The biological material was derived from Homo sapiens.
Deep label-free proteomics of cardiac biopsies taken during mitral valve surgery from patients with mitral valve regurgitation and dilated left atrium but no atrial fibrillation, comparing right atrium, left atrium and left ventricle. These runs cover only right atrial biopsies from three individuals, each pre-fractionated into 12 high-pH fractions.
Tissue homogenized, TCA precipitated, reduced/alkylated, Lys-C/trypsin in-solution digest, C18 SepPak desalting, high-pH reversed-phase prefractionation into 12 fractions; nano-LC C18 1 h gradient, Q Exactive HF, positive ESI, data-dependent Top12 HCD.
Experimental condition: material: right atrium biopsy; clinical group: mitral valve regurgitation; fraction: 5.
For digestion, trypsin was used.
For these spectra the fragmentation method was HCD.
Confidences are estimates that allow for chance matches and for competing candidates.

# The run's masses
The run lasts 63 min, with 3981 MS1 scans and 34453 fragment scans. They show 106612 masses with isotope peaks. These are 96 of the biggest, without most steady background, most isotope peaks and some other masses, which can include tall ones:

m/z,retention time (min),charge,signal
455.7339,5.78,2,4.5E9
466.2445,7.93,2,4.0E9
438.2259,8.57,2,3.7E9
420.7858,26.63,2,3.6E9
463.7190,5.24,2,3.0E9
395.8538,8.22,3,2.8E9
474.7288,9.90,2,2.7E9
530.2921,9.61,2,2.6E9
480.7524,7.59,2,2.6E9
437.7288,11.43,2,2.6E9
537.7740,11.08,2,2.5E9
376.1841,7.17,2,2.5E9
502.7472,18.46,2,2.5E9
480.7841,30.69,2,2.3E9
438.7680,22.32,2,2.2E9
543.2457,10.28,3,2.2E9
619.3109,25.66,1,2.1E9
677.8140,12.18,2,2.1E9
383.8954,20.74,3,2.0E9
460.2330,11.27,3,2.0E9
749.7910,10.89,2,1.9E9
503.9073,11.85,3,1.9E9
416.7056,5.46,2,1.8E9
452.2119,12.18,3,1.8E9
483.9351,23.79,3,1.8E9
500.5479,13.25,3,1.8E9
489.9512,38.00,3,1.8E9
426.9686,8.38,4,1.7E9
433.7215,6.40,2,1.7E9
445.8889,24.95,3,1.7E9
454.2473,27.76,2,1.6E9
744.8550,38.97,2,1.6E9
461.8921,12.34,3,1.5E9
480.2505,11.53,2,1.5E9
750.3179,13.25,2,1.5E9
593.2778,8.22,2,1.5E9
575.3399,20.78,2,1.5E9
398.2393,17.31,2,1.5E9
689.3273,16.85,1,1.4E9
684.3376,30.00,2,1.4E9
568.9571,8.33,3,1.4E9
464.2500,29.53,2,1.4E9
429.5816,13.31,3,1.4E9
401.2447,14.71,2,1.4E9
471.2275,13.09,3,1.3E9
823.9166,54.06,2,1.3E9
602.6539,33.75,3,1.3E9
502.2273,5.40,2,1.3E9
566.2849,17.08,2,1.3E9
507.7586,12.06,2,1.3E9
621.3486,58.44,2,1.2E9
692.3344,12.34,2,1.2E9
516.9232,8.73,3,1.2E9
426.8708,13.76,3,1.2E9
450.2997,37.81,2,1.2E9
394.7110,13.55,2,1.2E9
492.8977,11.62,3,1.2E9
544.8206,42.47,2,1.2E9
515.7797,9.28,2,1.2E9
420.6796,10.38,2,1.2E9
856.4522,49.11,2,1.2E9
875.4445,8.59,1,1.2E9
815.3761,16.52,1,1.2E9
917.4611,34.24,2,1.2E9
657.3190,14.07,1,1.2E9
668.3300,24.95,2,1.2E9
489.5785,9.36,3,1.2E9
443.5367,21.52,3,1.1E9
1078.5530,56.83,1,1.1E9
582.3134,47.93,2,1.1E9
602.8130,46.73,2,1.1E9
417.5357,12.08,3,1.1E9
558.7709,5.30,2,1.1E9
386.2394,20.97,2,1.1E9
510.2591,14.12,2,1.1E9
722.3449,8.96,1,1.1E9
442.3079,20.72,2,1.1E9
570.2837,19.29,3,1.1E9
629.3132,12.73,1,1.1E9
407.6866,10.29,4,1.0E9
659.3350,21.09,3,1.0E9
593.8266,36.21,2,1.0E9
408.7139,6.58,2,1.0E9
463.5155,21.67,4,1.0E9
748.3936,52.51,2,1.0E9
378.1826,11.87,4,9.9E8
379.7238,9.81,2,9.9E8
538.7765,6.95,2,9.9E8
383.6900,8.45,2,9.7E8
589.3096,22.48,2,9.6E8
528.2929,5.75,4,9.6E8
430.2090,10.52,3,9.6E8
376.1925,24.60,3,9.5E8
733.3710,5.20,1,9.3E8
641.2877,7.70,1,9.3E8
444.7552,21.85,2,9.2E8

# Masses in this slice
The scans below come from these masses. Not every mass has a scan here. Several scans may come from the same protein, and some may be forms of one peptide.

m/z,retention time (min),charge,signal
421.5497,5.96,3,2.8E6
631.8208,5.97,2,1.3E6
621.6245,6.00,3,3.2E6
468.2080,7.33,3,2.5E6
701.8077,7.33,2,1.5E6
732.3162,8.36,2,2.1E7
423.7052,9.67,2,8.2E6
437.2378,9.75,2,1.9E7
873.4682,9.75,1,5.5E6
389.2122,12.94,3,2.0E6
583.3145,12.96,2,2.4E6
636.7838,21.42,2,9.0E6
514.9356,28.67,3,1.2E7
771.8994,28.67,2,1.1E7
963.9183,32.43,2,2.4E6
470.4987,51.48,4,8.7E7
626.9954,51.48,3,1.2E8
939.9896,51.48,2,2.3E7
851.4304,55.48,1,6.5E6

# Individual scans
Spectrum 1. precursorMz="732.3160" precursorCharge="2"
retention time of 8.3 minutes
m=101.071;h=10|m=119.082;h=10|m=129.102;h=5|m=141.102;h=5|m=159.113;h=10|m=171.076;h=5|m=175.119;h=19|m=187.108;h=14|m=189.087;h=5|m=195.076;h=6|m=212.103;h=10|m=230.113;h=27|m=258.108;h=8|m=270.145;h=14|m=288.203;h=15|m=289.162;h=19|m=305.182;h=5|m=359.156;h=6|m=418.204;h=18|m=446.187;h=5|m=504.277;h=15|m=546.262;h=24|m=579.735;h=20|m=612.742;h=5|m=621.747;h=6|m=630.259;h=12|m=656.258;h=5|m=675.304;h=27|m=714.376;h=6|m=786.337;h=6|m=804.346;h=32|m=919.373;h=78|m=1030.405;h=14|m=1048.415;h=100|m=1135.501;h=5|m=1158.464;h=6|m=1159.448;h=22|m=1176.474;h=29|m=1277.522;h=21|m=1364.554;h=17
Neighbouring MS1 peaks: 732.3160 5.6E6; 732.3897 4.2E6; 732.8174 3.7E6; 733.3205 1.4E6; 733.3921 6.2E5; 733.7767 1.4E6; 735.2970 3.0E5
Identified fragments:
| m/z | ion |
|---|---|
| 175.12 | y1 +R |
| 289.16 | y2 +N |
| 418.20 | y3 +E |
| 546.26 | y4 +Q |
| 675.30 | y5 +E |
| 804.35 | y6 +E |
| 919.37 | y7 +D |
| 1048.42 | y8 +E |
| 1176.47 | y9 +Q |
| 1277.52 | y10 +T |
| 1364.55 | y11 +S |
| 187.11 | b2 +VS |
| 786.34 | y6-18 |
| 1030.41 | y8-18 |
| 1159.45 | y9-17 |
| 579.74 | y9-18(2+) |
| 630.26 | y10-18(2+) |
| 270.15 | b3-18 |
| 159.11 | a2 |
| 171.08 | ST-18 internal |
| 189.09 | ST internal |
| 212.10 | TQ-18 internal |
| 230.11 | TQ internal |
| 258.11 | QE internal |
| 359.16 | TQE internal |
| 446.19 | STQE internal |
| 101.07 | imm. Q |
Proposed peptide: VSTQEDEEQENR
ID confidence: confident, 99%

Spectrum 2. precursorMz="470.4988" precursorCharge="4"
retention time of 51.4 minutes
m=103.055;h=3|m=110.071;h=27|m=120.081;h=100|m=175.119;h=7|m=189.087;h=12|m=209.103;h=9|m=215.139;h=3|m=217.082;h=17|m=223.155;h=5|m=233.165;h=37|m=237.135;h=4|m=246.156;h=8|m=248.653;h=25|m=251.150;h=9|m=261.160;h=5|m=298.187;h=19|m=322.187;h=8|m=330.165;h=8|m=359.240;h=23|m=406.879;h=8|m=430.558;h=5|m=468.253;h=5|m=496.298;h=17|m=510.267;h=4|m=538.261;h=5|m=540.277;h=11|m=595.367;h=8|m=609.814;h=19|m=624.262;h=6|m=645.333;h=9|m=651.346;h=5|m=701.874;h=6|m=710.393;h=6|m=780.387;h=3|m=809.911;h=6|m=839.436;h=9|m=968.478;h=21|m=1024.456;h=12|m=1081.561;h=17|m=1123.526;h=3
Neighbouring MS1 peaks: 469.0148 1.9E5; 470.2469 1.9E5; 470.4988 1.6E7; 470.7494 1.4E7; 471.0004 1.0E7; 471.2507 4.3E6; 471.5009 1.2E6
Identified fragments:
| m/z | ion |
|---|---|
| 175.12 | y1 +R |
| 246.16 | y2 +A |
| 359.24 | y3 +L |
| 496.30 | y4 +H |
| 248.65 | y4(2+) |
| 595.37 | y5 +V |
| 298.19 | y5(2+) |
| 710.39 | y6 +D |
| 839.44 | y7 +E |
| 968.48 | y8 +E |
| 1081.56 | y9 +L |
| 609.81 | y10(2+) +H |
| 406.88 | y10(3+) |
| 645.33 | y11(2+) +A |
| 430.56 | y11(3+) |
| 701.87 | y12(2+) +L |
| 468.25 | y12(3+) |
| 809.91 | y14(2+) +SE |
| 540.28 | y14(3+) |
| 261.16 | b2 +FL |
| 233.17 | a2 |
| 189.09 | SE-28 internal |
| 209.10 | AH internal |
| 217.08 | SE internal |
| 223.16 | HL-28 internal |
| 237.14 | VH internal |
| 251.15 | HL internal |
| 322.19 | LAH internal |
| 330.17 | LSE internal |
| 110.07 | imm. H |
| 120.08 | imm. F |
Proposed peptide: FLSELAHLEEDVHLAR
ID confidence: confident, 99%

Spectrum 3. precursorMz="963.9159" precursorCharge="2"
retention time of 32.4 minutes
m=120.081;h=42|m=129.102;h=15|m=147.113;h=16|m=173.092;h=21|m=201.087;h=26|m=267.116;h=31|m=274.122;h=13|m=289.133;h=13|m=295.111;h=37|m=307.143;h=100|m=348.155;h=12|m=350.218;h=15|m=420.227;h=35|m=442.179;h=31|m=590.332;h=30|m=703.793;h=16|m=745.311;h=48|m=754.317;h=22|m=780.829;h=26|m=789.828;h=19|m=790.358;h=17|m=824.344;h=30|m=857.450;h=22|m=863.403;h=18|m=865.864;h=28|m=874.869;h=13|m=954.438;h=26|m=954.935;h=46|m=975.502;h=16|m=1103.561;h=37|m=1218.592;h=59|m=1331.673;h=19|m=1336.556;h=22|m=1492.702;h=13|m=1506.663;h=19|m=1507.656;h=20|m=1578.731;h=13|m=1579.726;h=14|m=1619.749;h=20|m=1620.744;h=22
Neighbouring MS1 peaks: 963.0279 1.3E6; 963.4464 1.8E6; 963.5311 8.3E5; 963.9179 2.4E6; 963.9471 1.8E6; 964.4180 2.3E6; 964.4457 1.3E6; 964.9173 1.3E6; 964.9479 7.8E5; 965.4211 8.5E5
Identified fragments: no ion series assigned
Proposed peptide: no peptide assigned
Some peaks fit a peptide that may have been co-isolated: EAFSC(cam)IDQNRDGIIC(cam)K, 2+, precursor 963.45. Ions: y1 147.11, b2 201.09, y2 307.14, b3 348.16, y3 420.23, y5 590.33, y8 975.50, y9 1103.56, y10 1218.59, y11 1331.67, b11 1336.56, b13 1506.66, y13 1578.73, b14 1619.75

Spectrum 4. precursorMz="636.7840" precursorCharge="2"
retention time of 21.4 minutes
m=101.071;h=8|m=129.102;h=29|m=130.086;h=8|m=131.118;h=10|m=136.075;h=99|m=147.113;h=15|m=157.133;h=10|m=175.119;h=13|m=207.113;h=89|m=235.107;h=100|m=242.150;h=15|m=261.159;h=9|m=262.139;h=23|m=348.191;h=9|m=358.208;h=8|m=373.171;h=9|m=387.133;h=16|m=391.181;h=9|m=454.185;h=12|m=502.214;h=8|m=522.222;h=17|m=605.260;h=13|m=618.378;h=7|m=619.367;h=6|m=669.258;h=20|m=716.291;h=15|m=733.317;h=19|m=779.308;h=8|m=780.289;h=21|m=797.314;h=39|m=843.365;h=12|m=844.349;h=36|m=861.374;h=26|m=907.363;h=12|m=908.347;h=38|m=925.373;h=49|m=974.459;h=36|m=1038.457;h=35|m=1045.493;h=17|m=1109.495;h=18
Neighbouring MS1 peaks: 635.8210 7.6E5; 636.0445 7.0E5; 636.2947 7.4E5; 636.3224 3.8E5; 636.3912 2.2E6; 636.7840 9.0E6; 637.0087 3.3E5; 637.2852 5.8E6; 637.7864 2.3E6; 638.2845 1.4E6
Identified fragments:
| m/z | ion |
|---|---|
| 147.11 | y1 +K |
| 262.14 | y2 +D |
| 391.18 | y3 +E |
| 522.22 | y4 +M |
| 669.26 | y5 +M(ox) |
| 797.31 | y6 +Q |
| 925.37 | y7 +Q |
| 1038.46 | y8 +I |
| 1109.50 | y9 +A |
| 235.11 | b2 +YA |
| 348.19 | b3 +I |
| 129.10 | y1-18 |
| 130.09 | y1-17 |
| 373.17 | y3-18 |
| 605.26 | y5-64 |
| 733.32 | y6-64 |
| 779.31 | y6-18 |
| 780.29 | y6-17 |
| 861.37 | y7-64 |
| 907.36 | y7-18 |
| 908.35 | y7-17 |
| 454.19 | y7-18(2+) |
| 974.46 | y8-64 |
| 1045.49 | y9-64 |
| 207.11 | a2 |
| 242.15 | IQ internal |
| 101.07 | imm. Q |
| 136.08 | imm. Y |
Proposed peptide: YAIQQM(ox)MEDK
ID confidence: fairly confident, 95%
Other candidates: YAIQQMM(ox)EDK (doubtful, 5%)
The peaks do not settle the modification site.

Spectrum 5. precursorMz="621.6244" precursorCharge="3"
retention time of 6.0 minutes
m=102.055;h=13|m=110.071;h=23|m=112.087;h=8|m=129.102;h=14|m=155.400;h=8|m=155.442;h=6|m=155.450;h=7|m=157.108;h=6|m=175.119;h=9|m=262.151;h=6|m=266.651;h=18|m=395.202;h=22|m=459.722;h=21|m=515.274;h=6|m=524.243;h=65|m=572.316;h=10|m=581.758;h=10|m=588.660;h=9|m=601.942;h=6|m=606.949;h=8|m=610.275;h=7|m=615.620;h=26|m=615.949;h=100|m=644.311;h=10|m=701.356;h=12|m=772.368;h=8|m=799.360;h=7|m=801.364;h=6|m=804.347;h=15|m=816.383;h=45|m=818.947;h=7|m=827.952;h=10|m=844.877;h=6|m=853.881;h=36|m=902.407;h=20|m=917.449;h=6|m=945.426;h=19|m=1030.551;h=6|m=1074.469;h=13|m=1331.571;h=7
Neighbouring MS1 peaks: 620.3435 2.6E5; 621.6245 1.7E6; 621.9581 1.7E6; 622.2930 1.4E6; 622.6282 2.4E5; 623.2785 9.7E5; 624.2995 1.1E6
Identified fragments:
| m/z | ion |
|---|---|
| 175.12 | y1 +R |
| 262.15 | y2 +S |
| 266.65 | y4(2+) +NR |
| 395.20 | y6(2+) +QE |
| 459.72 | y7(2+) +E |
| 524.24 | y8(2+) +E |
| 581.76 | y9(2+) +D |
| 804.35 | y13(2+) |
| 853.88 | y14(2+) +V |
| 572.32 | b5 |
| 701.36 | b6 +E |
| 816.38 | b7 +D |
| 945.43 | b8 +E |
| 1074.47 | b9 +E |
| 1331.57 | b11 +QE |
| 801.36 | b13(2+) +NR |
| 844.88 | b14(2+) +S |
| 157.11 | y1-18 |
| 644.31 | y5-17 |
| 772.37 | y6-17 |
| 799.36 | b7-17 |
| 615.62 | p-18(3+) |
| 615.95 | p-17(3+) |
| 102.06 | imm. E |
| 112.09 | imm. R-17 |
Proposed peptide: RVSTQEDEEQENRSR
ID confidence: confident, 99%

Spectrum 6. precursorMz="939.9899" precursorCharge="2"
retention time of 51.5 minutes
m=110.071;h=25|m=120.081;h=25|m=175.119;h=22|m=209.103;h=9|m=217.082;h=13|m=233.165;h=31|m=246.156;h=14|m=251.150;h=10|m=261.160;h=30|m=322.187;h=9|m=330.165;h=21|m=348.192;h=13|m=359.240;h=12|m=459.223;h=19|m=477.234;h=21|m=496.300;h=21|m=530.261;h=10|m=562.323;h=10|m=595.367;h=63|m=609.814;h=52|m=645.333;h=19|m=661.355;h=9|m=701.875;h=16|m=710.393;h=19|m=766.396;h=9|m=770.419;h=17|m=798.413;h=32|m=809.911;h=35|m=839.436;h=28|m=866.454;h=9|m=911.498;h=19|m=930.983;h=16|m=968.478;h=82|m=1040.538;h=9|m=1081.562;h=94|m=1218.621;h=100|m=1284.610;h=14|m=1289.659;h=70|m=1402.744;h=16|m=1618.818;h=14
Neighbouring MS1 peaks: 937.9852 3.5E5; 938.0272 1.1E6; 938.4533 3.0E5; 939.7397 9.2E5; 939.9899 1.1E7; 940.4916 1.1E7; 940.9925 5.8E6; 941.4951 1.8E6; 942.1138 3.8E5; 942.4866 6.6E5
The same neutral mass as scan 2, at another charge and at about the same time. Shared peaks include that scan's y6, y7, y8, y9, y10(2+), y11(2+), y12(2+) and y14(2+).
Identified fragments:
| m/z | ion |
|---|---|
| 175.12 | y1 +R |
| 246.16 | y2 +A |
| 359.24 | y3 +L |
| 496.30 | y4 +H |
| 595.37 | y5 +V |
| 710.39 | y6 +D |
| 839.44 | y7 +E |
| 968.48 | y8 +E |
| 1081.56 | y9 +L |
| 1218.62 | y10 +H |
| 609.81 | y10(2+) |
| 1289.66 | y11 +A |
| 645.33 | y11(2+) |
| 1402.74 | y12 +L |
| 701.88 | y12(2+) |
| 766.40 | y13(2+) +E |
| 1618.82 | y14 +S |
| 809.91 | y14(2+) |
| 866.45 | y15(2+) +L |
| 261.16 | b2 +FL |
| 348.19 | b3 +S |
| 477.23 | b4 +E |
| 661.36 | b6 +LA |
| 798.41 | b7 +H |
| 911.50 | b8 +L |
| 1040.54 | b9 +E |
| 1284.61 | b11 +ED |
| 459.22 | b4-18 |
| 233.17 | a2 |
| 770.42 | a7 |
| 930.98 | p-18(2+) |
| 209.10 | AH internal |
| 217.08 | SE internal |
| 251.15 | HL internal |
| 322.19 | LAH internal |
| 330.17 | LSE internal |
| 110.07 | imm. H |
| 120.08 | imm. F |
Proposed peptide: FLSELAHLEEDVHLAR
ID confidence: confident, 99%

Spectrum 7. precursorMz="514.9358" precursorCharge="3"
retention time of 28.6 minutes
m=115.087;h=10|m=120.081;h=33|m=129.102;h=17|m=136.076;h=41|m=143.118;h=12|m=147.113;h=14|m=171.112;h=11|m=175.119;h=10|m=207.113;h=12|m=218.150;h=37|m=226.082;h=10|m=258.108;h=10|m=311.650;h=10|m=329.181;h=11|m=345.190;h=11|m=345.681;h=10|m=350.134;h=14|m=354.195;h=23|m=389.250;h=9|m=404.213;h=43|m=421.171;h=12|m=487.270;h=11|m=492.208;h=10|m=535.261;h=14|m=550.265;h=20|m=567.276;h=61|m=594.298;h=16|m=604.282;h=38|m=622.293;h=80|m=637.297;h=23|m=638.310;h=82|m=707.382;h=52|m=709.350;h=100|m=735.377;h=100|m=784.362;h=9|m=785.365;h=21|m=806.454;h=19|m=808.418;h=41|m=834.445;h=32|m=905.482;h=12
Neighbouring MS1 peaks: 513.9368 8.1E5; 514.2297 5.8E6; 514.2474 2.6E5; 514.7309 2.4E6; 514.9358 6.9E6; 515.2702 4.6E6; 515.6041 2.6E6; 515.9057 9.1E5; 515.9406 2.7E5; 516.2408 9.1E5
Identified fragments:
| m/z | ion |
|---|---|
| 147.11 | y1 +K |
| 218.15 | y2 +A |
| 404.21 | y4 +GE |
| 567.28 | y5 +Y |
| 638.31 | y6 +A |
| 709.35 | y7 +A |
| 808.42 | y8 +V |
| 535.26 | b4 |
| 622.29 | b5 +S |
| 311.65 | b5(2+) |
| 735.38 | b6 +L |
| 834.45 | b7 +V |
| 905.48 | b8 +A |
| 129.10 | y1-18 |
| 329.18 | y3-18 |
| 604.28 | b5-18 |
| 594.30 | a5 |
| 707.38 | a6 |
| 806.45 | a7 |
| 143.12 | VA-28 internal |
| 171.11 | VA internal |
| 258.11 | GEA internal |
| 350.13 | YGE internal |
| 421.17 | AYGE internal |
| 136.08 | imm. Y |
Proposed peptide: SRYQSLVAAYGEAK
ID confidence: confident, 99%

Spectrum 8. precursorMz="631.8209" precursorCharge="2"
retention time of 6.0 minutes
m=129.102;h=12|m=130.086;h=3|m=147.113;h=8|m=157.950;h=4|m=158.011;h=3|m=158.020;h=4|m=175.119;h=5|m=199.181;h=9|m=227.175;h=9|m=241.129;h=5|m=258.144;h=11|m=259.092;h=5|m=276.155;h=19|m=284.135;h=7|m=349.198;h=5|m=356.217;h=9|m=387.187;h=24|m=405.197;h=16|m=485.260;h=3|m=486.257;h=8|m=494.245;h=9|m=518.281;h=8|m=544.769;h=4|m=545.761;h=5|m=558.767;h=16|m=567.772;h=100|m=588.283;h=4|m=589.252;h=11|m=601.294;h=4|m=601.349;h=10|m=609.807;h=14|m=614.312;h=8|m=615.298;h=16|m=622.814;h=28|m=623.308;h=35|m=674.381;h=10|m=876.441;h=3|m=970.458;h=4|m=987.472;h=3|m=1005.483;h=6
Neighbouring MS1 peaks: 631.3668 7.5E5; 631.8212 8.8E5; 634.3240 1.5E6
Identified fragments:
| m/z | ion |
|---|---|
| 147.11 | y1 +K |
| 276.16 | y2 +E |
| 405.20 | y3 +E |
| 518.28 | y4 +L |
| 674.38 | y5 +R |
| 876.44 | y7 +SD |
| 1005.48 | y8 +E |
| 589.25 | b5 |
| 494.25 | b8(2+) +RLE |
| 558.77 | b9(2+) +E |
| 129.10 | y1-18 |
| 130.09 | y1-17 |
| 258.14 | y2-18 |
| 387.19 | y3-18 |
| 241.13 | b2-17 |
| 970.46 | b8-17 |
| 622.81 | p-18(2+) |
| 623.31 | p-17(2+) |
| 259.09 | EE internal |
Proposed peptide: TRESDRLEEK
ID confidence: confident, 99%

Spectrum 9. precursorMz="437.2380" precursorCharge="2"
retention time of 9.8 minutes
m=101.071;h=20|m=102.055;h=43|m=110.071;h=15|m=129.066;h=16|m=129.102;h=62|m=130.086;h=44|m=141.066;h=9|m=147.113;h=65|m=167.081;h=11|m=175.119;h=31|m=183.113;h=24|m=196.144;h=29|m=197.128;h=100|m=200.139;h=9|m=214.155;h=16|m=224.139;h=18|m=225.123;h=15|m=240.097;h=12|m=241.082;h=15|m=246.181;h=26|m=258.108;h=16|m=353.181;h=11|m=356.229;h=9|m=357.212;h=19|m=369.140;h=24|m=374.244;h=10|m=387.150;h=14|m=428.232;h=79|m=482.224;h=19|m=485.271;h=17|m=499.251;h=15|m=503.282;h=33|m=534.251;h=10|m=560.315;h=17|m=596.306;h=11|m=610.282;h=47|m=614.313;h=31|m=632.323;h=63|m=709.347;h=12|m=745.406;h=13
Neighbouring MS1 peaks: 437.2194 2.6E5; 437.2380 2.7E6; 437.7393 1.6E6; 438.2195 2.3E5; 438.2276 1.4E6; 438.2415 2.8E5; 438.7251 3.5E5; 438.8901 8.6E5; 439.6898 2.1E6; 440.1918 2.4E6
Identified fragments:
| m/z | ion |
|---|---|
| 147.11 | y1 +K |
| 246.18 | y2 +V |
| 374.24 | y3 +Q |
| 503.28 | y4 +E |
| 632.32 | y5 +E |
| 745.41 | y6 +L |
| 129.10 | y1-18 |
| 130.09 | y1-17 |
| 356.23 | y3-18 |
| 357.21 | y3-17 |
| 485.27 | y4-18 |
| 614.31 | y5-18 |
| 224.14 | b2-18 |
| 225.12 | b2-17 |
| 353.18 | b3-18 |
| 482.22 | b4-18 |
| 610.28 | b5-18 |
| 709.35 | b6-18 |
| 101.07 | a1 |
| 214.16 | a2 |
| 428.23 | p-18(2+) |
| 240.10 | EQ-18 internal |
| 258.11 | EQ internal |
| 369.14 | EEQ-18 internal |
| 387.15 | EEQ internal |
| 102.06 | imm. E |
Proposed peptide: QLEEQVK
ID confidence: confident, 99%

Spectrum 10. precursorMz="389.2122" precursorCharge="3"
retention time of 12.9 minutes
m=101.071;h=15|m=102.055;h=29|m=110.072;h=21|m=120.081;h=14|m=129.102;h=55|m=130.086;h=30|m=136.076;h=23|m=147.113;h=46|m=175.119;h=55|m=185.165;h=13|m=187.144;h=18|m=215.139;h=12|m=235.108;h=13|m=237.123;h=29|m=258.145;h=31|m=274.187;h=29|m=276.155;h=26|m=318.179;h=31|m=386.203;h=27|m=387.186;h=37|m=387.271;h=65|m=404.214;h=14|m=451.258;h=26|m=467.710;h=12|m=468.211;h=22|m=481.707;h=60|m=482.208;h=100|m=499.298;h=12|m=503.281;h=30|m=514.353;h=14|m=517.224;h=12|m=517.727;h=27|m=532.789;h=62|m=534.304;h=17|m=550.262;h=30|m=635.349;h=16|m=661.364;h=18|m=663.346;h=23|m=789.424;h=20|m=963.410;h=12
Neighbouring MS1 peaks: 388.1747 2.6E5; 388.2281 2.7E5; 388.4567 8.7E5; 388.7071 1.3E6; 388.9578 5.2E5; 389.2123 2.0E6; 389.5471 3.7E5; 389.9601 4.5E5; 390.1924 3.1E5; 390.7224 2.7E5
Identified fragments:
| m/z | ion |
|---|---|
| 147.11 | y1 +K |
| 276.16 | y2 +E |
| 404.21 | y3 +Q |
| 503.28 | y4 +V |
| 451.26 | y7(2+) +REI |
| 532.79 | y8(2+) +Y |
| 550.26 | b4 |
| 663.35 | b5 +I |
| 129.10 | y1-18 |
| 130.09 | y1-17 |
| 258.15 | y2-18 |
| 386.20 | y3-18 |
| 387.19 | y3-17 |
| 237.12 | a2 |
| 635.35 | a5 |
| 101.07 | imm. Q |
| 102.06 | imm. E |
| 136.08 | imm. Y |
Proposed peptide: TYREIVQEK
ID confidence: confident, 99%

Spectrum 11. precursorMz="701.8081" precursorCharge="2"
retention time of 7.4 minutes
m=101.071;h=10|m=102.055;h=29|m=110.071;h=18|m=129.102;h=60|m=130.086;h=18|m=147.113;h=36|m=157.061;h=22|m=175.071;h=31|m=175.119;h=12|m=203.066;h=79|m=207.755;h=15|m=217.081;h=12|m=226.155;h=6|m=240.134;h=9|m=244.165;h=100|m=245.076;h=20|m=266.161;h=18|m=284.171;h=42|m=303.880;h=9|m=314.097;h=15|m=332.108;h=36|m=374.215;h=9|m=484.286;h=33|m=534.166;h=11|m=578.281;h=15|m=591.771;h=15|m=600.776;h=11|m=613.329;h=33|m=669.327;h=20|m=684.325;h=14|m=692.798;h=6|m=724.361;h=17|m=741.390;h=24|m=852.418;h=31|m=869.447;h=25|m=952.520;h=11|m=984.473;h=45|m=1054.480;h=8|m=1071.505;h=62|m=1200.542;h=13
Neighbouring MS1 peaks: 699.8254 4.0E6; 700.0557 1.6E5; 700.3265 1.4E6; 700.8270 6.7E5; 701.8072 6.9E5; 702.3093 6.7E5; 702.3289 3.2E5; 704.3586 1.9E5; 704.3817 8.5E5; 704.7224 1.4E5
Identified fragments:
| m/z | ion |
|---|---|
| 147.11 | y1 +K |
| 284.17 | y2 +H |
| 484.29 | y4 +SL |
| 613.33 | y5 +E |
| 741.39 | y6 +Q |
| 869.45 | y7 +Q |
| 984.47 | y8 +D |
| 1071.51 | y9 +S |
| 1200.54 | y10 +E |
| 600.78 | y10(2+) |
| 203.07 | b2 +SD |
| 332.11 | b3 +E |
| 534.17 | b5 +SD |
| 129.10 | y1-18 |
| 130.09 | y1-17 |
| 266.16 | y2-18 |
| 724.36 | y6-17 |
| 852.42 | y7-17 |
| 1054.48 | y9-17 |
| 591.77 | y10-18(2+) |
| 314.10 | b3-18 |
| 175.07 | a2 |
| 692.80 | p-18(2+) |
| 217.08 | ES internal |
| 245.08 | DE internal |
| 101.07 | imm. Q |
| 102.06 | imm. E |
| 110.07 | imm. H |
Proposed peptide: SDESDQQESLHK
ID confidence: confident, 99%

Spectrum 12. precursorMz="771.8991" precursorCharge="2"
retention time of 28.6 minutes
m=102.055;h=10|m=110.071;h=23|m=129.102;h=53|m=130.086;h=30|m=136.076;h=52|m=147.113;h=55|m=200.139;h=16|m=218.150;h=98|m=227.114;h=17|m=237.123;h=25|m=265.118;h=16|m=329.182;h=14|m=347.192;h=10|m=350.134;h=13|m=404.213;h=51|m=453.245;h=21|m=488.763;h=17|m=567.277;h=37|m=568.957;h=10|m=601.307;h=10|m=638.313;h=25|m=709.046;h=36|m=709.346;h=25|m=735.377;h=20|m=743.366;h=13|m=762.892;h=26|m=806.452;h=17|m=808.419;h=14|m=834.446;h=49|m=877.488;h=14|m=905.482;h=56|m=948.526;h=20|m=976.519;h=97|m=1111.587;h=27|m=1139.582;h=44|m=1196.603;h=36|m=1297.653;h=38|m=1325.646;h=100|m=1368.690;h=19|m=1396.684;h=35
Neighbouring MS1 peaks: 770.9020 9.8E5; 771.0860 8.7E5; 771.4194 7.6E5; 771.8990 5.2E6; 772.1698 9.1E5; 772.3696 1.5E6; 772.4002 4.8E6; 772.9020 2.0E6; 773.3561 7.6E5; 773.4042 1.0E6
Same neutral mass as scan 7, at another charge and at about the same time. Recurring here: that scan's b8, y1, y2, y4, y5, y6, y7 and y8.
Identified fragments:
| m/z | ion |
|---|---|
| 147.11 | y1 +K |
| 218.15 | y2 +A |
| 347.19 | y3 +E |
| 404.21 | y4 +G |
| 567.28 | y5 +Y |
| 638.31 | y6 +A |
| 709.35 | y7 +A |
| 808.42 | y8 +V |
| 735.38 | b6 |
| 834.45 | b7 +V |
| 905.48 | b8 +A |
| 453.25 | b8(2+) |
| 976.52 | b9 +A |
| 488.76 | b9(2+) |
| 1139.58 | b10 +Y |
| 1196.60 | b11 +G |
| 1325.65 | b12 +E |
| 1396.68 | b13 +A |
| 129.10 | y1-18 |
| 130.09 | y1-17 |
| 200.14 | y2-18 |
| 329.18 | y3-18 |
| 227.11 | b2-17 |
| 806.45 | a7 |
| 877.49 | a8 |
| 948.53 | a9 |
| 1111.59 | a10 |
| 1297.65 | a12 |
| 1368.69 | a13 |
| 762.89 | p-18(2+) |
| 350.13 | YGE internal |
| 102.06 | imm. E |
| 136.08 | imm. Y |
Proposed peptide: SRYQSLVAAYGEAK
ID confidence: confident, 99%

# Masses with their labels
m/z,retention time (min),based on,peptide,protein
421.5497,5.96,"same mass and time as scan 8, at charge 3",TRESDRLEEK,LIMCH1
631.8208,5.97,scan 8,TRESDRLEEK,LIMCH1
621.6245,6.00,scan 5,RVSTQEDEEQENRSR,MYOM2
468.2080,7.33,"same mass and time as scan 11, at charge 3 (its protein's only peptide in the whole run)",SDESDQQESLHK,EIF2B2 (rests on one peptide)
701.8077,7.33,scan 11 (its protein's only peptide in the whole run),SDESDQQESLHK,EIF2B2 (rests on one peptide)
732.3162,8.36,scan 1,VSTQEDEEQENR,MYOM2
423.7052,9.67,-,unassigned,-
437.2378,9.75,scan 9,QLEEQVK,KANK2
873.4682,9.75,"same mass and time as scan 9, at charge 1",QLEEQVK,KANK2
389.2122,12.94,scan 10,TYREIVQEK,LIMCH1
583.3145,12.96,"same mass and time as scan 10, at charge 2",TYREIVQEK,LIMCH1
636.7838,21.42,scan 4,YAIQQM(ox)MEDK (site uncertain),MYOM2
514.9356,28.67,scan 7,SRYQSLVAAYGEAK,MYOM2
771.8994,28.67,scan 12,SRYQSLVAAYGEAK,MYOM2
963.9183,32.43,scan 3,unassigned,-
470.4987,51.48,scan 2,FLSELAHLEEDVHLAR,MYOM2
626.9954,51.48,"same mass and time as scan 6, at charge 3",FLSELAHLEEDVHLAR,MYOM2
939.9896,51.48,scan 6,FLSELAHLEEDVHLAR,MYOM2
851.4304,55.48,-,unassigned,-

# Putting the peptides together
- Scans 1, 2, 4, 5, 6, 7 and 12: 5 peptides of Myomesin-2 (MYOM2, P54296). These scans cover residues 74-100, 104-119 and 129-138 of its 1465 residues.
- Scans 8 and 10: 2 peptides of LIM and calponin homology domains-containing protein 1 (LIMCH1, Q9UPQ0). These scans cover residues 411-419 and 887-896 of its 1083 residues.